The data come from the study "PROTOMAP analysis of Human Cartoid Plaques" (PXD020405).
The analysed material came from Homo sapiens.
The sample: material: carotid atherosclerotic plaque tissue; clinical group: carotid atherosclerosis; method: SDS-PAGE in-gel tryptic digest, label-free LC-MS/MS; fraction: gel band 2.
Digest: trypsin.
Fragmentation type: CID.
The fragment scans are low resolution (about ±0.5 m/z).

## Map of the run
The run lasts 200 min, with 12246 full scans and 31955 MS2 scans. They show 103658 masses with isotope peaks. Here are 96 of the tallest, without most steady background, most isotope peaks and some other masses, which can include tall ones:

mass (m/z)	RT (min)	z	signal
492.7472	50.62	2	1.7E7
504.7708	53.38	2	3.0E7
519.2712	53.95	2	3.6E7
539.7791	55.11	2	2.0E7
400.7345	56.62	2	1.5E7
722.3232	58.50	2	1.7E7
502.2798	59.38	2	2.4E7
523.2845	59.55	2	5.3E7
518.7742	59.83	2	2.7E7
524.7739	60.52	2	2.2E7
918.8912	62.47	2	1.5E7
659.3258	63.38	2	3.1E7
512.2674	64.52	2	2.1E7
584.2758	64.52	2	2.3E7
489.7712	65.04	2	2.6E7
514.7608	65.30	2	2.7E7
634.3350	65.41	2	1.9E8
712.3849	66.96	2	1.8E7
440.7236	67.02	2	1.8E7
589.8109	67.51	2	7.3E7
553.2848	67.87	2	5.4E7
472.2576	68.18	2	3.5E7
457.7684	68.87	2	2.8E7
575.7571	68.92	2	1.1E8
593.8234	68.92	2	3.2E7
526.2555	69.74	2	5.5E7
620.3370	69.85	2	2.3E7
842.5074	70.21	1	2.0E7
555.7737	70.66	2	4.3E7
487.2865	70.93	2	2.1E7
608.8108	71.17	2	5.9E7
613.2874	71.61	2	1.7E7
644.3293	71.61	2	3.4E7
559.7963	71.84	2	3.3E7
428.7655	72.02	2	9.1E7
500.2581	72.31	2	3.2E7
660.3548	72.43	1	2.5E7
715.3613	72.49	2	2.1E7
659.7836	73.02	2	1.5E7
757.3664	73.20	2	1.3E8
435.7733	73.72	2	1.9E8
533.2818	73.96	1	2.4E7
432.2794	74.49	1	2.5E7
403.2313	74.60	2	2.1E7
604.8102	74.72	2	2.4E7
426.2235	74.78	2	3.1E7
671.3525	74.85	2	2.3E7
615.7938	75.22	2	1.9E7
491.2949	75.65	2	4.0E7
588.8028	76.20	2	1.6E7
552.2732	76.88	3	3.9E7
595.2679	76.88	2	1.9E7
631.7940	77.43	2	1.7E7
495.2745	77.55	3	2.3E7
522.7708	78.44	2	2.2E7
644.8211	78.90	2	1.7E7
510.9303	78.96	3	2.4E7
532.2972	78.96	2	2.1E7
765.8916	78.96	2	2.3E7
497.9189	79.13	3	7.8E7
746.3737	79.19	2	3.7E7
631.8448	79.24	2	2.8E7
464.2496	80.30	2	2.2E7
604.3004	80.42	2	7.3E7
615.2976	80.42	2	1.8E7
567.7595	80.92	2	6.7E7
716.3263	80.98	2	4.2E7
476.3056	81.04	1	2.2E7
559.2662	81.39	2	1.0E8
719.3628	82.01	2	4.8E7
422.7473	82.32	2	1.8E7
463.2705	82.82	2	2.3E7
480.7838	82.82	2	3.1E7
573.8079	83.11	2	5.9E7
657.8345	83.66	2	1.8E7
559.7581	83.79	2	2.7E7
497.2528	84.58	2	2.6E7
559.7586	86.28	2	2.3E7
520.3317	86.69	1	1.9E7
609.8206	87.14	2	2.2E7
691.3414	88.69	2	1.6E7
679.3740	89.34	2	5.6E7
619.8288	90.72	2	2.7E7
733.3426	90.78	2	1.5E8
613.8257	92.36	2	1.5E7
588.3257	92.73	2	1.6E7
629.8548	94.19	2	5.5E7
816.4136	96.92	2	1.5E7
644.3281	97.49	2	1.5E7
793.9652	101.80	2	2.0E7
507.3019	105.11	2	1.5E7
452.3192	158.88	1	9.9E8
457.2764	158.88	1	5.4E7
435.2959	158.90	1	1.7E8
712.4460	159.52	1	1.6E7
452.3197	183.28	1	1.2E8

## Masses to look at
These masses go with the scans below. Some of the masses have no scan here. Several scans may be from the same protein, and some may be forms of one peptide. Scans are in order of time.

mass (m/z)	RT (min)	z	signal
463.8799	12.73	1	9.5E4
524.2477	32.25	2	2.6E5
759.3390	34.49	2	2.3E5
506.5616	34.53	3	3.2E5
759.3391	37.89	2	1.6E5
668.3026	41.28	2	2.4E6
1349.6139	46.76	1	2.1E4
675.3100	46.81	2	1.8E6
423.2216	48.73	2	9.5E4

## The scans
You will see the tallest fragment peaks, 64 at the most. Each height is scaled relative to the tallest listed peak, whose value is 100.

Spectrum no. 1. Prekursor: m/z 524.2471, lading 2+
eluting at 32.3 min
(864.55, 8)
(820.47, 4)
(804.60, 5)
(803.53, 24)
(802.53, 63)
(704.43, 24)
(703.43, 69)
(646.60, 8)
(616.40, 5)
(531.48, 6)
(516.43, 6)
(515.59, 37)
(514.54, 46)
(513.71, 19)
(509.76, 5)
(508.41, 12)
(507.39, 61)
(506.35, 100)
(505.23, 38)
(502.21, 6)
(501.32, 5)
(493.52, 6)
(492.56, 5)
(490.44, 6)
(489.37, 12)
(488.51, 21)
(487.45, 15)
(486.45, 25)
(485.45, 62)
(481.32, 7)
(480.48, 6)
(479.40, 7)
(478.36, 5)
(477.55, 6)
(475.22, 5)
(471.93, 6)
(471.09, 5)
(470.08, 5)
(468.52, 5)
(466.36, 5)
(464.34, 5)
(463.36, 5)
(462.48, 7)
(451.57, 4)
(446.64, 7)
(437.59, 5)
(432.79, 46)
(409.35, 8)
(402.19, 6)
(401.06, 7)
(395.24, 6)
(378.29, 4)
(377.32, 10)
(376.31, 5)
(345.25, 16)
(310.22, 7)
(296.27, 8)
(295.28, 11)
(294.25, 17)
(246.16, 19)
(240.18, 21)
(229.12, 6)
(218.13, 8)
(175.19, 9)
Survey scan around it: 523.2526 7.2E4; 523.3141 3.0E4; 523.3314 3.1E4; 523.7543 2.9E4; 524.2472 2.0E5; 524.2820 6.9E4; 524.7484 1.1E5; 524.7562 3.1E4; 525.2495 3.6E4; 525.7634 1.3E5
Fragment assignments:
- 175.19: y1 +R
- 531.48: y4 +VQE
- 703.43: y6 +GD
- 802.53: y7 +V
- 246.16: b2 +AC(pam)
- 345.25: b3 +V
- 616.40: b6 +GDV
- 218.13: a2
- 704.43: y6 13C
- 803.53: y7 13C
Matches: {"AC(pam)VGDVQER": "90%"}

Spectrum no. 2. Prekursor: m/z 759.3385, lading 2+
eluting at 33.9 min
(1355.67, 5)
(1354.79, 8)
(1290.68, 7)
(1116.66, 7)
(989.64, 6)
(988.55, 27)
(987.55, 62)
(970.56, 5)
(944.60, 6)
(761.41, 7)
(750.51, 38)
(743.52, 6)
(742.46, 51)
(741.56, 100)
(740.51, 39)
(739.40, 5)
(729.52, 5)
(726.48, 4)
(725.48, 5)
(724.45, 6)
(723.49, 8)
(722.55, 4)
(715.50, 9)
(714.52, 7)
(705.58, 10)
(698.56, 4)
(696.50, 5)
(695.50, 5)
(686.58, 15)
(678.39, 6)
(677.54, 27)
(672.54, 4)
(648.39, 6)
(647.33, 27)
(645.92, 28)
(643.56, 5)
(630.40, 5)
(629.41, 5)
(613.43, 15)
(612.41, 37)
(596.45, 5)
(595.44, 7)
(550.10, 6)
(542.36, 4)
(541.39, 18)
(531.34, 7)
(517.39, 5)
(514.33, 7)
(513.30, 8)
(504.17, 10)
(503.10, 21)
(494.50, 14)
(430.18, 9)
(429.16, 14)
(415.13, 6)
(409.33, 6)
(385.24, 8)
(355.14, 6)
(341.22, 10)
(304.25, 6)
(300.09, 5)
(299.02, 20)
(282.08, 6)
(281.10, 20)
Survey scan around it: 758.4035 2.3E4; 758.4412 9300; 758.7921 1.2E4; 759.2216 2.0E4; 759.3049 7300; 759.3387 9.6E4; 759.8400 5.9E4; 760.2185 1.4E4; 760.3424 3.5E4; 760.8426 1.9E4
Fragment assignments:
- 647.33: y5
- 761.41: y6 +N
- 987.55: y8 +PE
- 494.50: y8 2+
- 1116.66: y9 +E
- 1290.68: y10 +C(pam)
- 645.92: y10 2+
- 695.50: y11 2+ +V
- 531.34: b4
- 630.40: y5-NH3
- 970.56: y8-NH3
- 385.24: b3-NH3
- 513.30: b4-H2O
- 739.40: b6-H2O
- 503.10: a4
- 686.58: b11 2+ or y11-H2O 2+
- 750.51: precursor-H2O 2+
- 648.39: y5 13C
- 988.55: y8 13C
Matches: {"QVC(pam)EPENPC(cam)KDK": "90%"}

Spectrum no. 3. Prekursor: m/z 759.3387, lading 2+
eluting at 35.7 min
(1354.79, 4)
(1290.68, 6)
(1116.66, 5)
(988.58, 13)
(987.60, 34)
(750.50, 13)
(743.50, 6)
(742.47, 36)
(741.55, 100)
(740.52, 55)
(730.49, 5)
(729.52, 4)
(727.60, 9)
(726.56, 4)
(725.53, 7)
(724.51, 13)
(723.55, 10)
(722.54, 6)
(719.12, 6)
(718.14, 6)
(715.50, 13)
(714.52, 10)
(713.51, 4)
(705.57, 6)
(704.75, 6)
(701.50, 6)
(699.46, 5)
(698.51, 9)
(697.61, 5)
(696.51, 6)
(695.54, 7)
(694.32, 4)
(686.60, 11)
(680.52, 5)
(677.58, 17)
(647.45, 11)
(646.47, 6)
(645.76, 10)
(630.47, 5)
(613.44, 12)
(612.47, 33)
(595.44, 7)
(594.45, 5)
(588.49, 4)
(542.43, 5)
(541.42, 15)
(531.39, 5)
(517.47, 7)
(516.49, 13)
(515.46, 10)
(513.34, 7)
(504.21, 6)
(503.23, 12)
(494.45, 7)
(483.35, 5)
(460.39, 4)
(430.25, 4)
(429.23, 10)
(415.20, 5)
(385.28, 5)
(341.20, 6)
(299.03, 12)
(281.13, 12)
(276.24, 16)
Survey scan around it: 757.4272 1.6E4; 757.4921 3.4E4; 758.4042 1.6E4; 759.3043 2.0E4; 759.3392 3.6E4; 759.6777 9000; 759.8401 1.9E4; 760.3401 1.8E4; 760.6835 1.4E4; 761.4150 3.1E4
The same precursor as scan 2, but 2 min later. The peaks in common include that scan's b4, y5, y8, y8 2+, y9, y10, y10 2+ and y11 2+.
Fragment assignments:
- 647.45: y5
- 987.60: y8 +PEN
- 494.45: y8 2+
- 1116.66: y9 +E
- 1290.68: y10 +C(pam)
- 645.76: y10 2+
- 695.54: y11 2+ +V
- 531.39: b4
- 385.28: b3-NH3
- 513.34: b4-H2O
- 503.23: a4
- 686.60: y11-H2O 2+ or b11 2+
- 750.50: precursor-H2O 2+
- 988.58: y8 13C
Matches: {"QVC(pam)EPENPC(cam)KDK": "75%", "another sequence or form": "25%"}

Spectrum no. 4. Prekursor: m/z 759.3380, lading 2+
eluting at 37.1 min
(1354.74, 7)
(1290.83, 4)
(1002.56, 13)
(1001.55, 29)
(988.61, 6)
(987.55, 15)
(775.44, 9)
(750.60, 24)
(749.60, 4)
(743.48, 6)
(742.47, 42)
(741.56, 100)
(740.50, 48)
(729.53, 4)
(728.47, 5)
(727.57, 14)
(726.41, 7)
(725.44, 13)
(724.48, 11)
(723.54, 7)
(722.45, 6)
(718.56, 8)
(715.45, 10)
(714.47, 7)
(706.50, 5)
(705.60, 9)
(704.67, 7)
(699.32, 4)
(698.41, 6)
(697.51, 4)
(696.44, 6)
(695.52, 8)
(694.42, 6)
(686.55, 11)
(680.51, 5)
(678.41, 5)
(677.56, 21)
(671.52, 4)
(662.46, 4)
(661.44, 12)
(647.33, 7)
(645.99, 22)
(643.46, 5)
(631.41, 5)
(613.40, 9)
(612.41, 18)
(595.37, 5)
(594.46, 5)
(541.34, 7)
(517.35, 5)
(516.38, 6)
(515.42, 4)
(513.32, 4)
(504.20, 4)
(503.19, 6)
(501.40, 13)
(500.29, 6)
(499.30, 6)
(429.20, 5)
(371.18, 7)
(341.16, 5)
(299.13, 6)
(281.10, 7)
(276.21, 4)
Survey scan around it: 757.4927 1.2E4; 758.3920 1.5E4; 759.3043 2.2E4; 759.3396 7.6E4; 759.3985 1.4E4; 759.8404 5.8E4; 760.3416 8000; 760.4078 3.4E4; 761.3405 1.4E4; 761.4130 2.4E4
Fragment assignments:
- 276.21: y2 +D(me)K
- 661.44: y5 +PC(cam)K
- 775.44: y6 +N
- 1001.55: y8 +PE
- 501.40: y8 2+
- 645.99: y10 2+ +C(cam)E
- 695.52: y11 2+ +V
- 643.46: y5-H2O
- 371.18: b3-NH3
- 499.30: b4-H2O
- 500.29: b4-NH3
- 725.44: b6-H2O
- 1354.74: b11-NH3
- 715.45: a6
- 686.55: b11 2+ or y11-H2O 2+
- 750.60: precursor-H2O 2+
- 662.46: y5 13C
- 1002.56: y8 13C
Matches: {"QVC(cam)EPENPC(cam)KD(me)K": "80%", "QVC(cam)EPENPC(cam)K(me)DK": "5%"}
Localization is not certain.

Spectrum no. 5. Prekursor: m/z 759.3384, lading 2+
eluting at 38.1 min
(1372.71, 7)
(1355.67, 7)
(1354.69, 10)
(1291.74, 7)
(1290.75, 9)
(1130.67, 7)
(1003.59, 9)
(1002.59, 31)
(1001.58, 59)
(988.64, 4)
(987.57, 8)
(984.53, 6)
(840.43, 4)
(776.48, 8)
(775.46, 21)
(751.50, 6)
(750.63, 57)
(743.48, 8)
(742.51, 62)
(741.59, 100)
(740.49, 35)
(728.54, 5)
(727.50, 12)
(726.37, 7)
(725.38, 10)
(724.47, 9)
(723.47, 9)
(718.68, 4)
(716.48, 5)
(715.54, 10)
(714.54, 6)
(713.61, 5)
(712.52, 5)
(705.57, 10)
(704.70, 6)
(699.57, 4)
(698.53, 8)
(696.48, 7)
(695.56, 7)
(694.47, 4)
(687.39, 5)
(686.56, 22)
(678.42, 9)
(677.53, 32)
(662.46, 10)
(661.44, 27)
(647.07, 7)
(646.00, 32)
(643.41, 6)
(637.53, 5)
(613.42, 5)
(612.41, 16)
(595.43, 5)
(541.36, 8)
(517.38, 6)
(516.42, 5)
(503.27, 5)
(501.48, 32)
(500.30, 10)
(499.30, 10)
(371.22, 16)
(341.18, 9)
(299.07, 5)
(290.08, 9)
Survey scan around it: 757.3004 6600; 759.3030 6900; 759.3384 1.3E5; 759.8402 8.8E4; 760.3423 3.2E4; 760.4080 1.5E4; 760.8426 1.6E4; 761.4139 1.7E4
Same precursor as scan 2, but 4 min later. A modification may sit on another residue here, which would move the fragments between the two sites. The peaks in common include that scan's y10, y10 2+ and y11 2+.
Fragment assignments:
- 661.44: y5
- 775.46: y6 +N
- 1001.58: y8 +PE
- 501.48: y8 2+
- 1130.67: y9 +E
- 1290.75: y10 +C(cam)
- 646.00: y10 2+
- 695.56: y11 2+ +V
- 517.38: b4
- 643.41: y5-H2O
- 984.53: y8-NH3
- 1372.71: y11-NH3
- 371.22: b3-NH3
- 499.30: b4-H2O
- 725.38: b6-H2O
- 840.43: b7-NH3
- 1354.69: b11-NH3
- 686.56: b11 2+ or y11-H2O 2+
- 750.63: precursor-H2O 2+
- 662.46: y5 13C
- 776.48: y6 13C
- 1002.59: y8 13C
- 1291.74: y10 13C
- 1355.67: b11-NH3 13C
Matches: {"QVC(cam)EPENPC(pam)KDK": "70%", "another sequence or form": "30%"}

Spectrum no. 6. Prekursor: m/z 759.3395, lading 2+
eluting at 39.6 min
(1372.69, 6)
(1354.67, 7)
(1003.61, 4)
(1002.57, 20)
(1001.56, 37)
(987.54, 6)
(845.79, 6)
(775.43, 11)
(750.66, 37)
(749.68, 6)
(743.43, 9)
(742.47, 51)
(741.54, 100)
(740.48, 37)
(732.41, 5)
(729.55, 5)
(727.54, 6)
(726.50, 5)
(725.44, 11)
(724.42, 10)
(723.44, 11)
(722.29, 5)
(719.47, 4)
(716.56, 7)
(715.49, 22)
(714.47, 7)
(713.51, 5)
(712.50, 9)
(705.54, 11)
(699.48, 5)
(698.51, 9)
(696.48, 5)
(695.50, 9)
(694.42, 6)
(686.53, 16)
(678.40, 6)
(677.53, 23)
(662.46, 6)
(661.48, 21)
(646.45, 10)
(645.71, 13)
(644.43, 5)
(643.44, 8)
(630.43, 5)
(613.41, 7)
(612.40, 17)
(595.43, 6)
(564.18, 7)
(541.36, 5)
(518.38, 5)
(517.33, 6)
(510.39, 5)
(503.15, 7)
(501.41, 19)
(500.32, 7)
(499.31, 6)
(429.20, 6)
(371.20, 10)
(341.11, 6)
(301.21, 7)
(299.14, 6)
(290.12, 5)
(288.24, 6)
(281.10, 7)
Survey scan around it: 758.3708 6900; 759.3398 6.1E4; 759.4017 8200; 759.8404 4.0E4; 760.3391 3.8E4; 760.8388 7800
Fragment assignments:
- 564.18: y4
- 661.48: y5 +P
- 775.43: y6 +N
- 1001.56: y8 +PE
- 501.41: y8 2+
- 645.71: y10 2+ +C(cam)E
- 695.50: y11 2+ +V
- 517.33: b4
- 643.44: y5-H2O
- 1372.69: y11-NH3
- 371.20: b3-NH3
- 499.31: b4-H2O
- 500.32: b4-NH3
- 725.44: b6-H2O
- 1354.67: b11-NH3
- 715.49: a6
- 686.53: b11 2+ or y11-H2O 2+
- 750.66: precursor-H2O 2+
- 662.46: y5 13C
- 1002.57: y8 13C
Matches: {"QVC(cam)EPENPC(cam)KD(me)K": "70%", "QVC(cam)EPENPC(cam)K(me)DK": "20%"}
Localization is not certain.

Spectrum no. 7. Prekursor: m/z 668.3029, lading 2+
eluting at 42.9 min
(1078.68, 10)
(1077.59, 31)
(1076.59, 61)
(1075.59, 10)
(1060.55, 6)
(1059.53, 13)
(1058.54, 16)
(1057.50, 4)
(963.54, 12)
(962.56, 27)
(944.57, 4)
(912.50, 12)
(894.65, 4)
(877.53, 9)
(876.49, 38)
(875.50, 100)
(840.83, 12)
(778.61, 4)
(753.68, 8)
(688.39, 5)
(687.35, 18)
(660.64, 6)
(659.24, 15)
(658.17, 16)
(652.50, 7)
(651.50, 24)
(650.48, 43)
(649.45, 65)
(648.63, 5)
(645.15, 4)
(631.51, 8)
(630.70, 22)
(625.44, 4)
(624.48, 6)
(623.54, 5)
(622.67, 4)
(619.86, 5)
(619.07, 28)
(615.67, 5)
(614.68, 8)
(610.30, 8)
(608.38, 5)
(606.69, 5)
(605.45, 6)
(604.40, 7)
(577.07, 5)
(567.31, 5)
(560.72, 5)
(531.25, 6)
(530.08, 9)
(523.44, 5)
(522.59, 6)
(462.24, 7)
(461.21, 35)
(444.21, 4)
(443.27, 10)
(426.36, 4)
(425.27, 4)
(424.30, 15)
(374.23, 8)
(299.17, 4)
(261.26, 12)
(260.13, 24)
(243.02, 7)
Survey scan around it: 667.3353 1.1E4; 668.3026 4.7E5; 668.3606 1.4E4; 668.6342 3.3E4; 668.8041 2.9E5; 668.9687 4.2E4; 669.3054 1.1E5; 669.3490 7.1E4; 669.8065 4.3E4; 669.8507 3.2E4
Fragment assignments:
- 261.26: y3 +GGK
- 424.30: y4 +Y
- 649.45: y6 +PQ
- 875.50: y8 +PE
- 962.56: y9 +S
- 1076.59: y10 +N
- 619.07: y11 2+ +C(cam)
- 260.13: b2 +VC(cam)
- 374.23: b3 +N
- 461.21: b4 +S
- 687.35: b6 +PE
- 912.50: b8 +PQ
- 1075.59: b9 +Y
- 944.57: y9-H2O
- 443.27: b4-H2O
- 1057.50: b9-H2O
- 1058.54: b9-NH3 or y10-H2O
- 425.27: y4 13C
- 462.24: b4 13C
- 688.39: b6 13C
- 876.49: y8 13C
- 963.54: y9 13C
- 1077.59: y10 13C
Matches: {"VC(cam)NSPEPQYGGK": "99%"}

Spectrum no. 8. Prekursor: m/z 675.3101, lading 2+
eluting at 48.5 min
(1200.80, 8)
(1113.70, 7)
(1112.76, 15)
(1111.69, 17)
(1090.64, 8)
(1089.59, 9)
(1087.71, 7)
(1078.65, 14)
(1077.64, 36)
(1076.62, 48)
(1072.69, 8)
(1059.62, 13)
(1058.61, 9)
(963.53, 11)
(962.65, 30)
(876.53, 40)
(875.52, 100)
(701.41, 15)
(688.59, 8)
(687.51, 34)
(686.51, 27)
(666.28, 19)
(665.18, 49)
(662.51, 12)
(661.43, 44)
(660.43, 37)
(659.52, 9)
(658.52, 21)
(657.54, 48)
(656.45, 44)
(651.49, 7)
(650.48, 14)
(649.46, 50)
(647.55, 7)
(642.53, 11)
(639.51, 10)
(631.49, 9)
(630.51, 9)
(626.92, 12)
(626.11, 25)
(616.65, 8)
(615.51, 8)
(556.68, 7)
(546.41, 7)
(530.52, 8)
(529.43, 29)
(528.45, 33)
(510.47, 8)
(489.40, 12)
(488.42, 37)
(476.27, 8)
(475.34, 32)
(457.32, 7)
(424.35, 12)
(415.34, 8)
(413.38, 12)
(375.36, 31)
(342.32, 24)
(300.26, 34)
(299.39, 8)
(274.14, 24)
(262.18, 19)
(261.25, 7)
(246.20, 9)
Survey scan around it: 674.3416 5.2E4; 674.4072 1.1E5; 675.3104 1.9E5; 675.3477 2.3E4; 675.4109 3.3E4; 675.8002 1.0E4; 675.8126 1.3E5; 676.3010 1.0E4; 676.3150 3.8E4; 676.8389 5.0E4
Relative to scan 7, the neutral mass is about 14.01 Da heavier. The peaks in common include scan 7's y3, y4, y6, y8, y9 and y10. Shifted by that mass, divided by the ion's charge: scan 7's b2 to 274.14, b4 to 475.34, b6 to 701.41, b9 to 1089.59, y11 2+ to 626.11.
Fragment assignments:
- 261.25: y3 +GGK
- 424.35: y4 +Y
- 649.46: y6 +PQ
- 875.52: y8 +PE
- 962.65: y9 +S
- 1076.62: y10 +N
- 626.11: y11 2+ +C(pam)
- 274.14: b2 +VC(pam)
- 475.34: b4 +NS
- 701.41: b6 +PE
- 1089.59: b9 +PQY
- 1058.61: y10-H2O
- 1059.62: y10-NH3
- 457.32: b4-H2O
- 1072.69: b9-NH3
- 246.20: a2
- 476.27: b4 13C
- 650.48: y6 13C
- 876.53: y8 13C
- 963.53: y9 13C
- 1077.64: y10 13C
Matches: {"VC(pam)NSPEPQYGGK": "90%"}

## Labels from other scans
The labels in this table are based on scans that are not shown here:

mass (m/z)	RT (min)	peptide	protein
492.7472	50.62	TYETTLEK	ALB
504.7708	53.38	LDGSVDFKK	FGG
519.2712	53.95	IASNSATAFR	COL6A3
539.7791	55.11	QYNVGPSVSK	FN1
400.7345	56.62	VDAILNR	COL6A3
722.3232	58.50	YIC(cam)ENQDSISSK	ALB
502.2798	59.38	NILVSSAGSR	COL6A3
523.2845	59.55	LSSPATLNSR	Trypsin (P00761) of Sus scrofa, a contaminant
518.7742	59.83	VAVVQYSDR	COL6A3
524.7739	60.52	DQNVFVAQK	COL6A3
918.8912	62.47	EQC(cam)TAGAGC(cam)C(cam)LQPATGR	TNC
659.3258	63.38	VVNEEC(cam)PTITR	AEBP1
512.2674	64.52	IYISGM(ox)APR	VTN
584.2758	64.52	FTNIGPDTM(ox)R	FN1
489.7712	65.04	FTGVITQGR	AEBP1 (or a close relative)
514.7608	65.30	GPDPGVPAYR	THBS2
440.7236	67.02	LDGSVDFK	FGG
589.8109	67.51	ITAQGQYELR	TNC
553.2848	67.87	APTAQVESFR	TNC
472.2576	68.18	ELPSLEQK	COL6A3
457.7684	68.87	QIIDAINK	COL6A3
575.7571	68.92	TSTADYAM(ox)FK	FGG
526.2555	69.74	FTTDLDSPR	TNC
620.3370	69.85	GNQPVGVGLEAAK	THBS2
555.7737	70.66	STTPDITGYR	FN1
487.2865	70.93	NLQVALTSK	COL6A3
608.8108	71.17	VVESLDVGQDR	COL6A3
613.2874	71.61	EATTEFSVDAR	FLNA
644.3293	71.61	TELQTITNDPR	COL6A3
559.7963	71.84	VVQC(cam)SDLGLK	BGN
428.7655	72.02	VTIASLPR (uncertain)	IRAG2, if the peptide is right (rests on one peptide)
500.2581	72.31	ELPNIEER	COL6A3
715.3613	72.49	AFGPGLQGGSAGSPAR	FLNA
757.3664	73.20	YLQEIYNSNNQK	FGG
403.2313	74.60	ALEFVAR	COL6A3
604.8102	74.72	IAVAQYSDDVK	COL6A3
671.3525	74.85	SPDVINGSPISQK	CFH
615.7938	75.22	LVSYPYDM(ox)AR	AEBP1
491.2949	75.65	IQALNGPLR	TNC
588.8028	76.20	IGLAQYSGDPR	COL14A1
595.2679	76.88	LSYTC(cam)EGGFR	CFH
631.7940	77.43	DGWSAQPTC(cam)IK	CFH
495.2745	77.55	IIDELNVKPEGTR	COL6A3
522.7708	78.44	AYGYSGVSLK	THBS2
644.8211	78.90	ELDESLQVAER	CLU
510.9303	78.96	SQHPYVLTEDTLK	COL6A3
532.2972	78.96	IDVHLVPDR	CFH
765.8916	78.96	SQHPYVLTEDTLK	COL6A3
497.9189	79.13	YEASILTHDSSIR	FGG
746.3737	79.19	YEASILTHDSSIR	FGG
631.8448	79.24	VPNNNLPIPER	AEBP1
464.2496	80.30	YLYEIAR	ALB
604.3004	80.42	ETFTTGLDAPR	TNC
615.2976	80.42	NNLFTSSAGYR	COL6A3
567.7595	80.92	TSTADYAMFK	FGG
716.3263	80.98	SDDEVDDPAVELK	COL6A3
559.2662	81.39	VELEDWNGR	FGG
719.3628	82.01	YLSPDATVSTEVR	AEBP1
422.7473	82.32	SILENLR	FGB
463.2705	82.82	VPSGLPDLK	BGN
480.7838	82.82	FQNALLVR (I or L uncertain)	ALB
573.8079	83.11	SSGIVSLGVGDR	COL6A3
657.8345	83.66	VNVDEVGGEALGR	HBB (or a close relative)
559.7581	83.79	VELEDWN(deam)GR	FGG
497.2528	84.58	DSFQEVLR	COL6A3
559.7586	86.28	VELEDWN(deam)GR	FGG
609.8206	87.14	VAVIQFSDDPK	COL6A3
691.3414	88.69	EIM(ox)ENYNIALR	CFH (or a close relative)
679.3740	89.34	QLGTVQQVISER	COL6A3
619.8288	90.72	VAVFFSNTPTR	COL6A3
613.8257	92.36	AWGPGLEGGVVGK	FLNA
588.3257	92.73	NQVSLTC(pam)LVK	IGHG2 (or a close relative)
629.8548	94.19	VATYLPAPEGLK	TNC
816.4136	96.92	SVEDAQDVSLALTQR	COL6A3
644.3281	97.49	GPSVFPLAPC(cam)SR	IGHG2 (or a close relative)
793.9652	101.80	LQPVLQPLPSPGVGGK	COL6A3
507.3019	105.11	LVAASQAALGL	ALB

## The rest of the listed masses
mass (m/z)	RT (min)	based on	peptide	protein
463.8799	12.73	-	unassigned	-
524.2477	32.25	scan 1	AC(pam)VGDVQER	THBS2
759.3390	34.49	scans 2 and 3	QVC(pam)EPENPC(cam)KDK	THBS2
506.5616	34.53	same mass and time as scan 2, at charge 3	QVC(pam)EPENPC(cam)KDK	THBS2
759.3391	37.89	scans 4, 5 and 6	QVC(cam)EPENPC(cam)KD(me)K (site uncertain)	THBS2
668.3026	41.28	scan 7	VC(cam)NSPEPQYGGK	THBS2
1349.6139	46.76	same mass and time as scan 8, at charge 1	VC(pam)NSPEPQYGGK	THBS2
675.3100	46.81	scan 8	VC(pam)NSPEPQYGGK	THBS2
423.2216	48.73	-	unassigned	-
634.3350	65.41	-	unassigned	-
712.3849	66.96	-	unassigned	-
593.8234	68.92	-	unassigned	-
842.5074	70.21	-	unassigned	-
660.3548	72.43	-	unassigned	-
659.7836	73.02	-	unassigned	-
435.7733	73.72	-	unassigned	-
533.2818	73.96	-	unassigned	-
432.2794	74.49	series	likely an ethoxylated polymer, one of a series 44.026 Da apart in neutral mass	-
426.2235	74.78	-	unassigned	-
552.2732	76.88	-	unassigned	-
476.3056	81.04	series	likely an ethoxylated polymer, one of a series 44.026 Da apart in neutral mass	-
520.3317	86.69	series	likely an ethoxylated polymer, one of a series 44.026 Da apart in neutral mass	-
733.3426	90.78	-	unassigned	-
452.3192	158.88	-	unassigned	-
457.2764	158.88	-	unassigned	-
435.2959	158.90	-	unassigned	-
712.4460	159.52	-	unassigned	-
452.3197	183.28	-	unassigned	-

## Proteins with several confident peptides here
- Scans 1, 2, 4, 6, 7 and 8: 3 peptides of Thrombospondin-2 (THBS2, P35442). These scans cover residues 520-540 and 644-655 of its 1172 residues. Scans 3 and 5 may belong here too.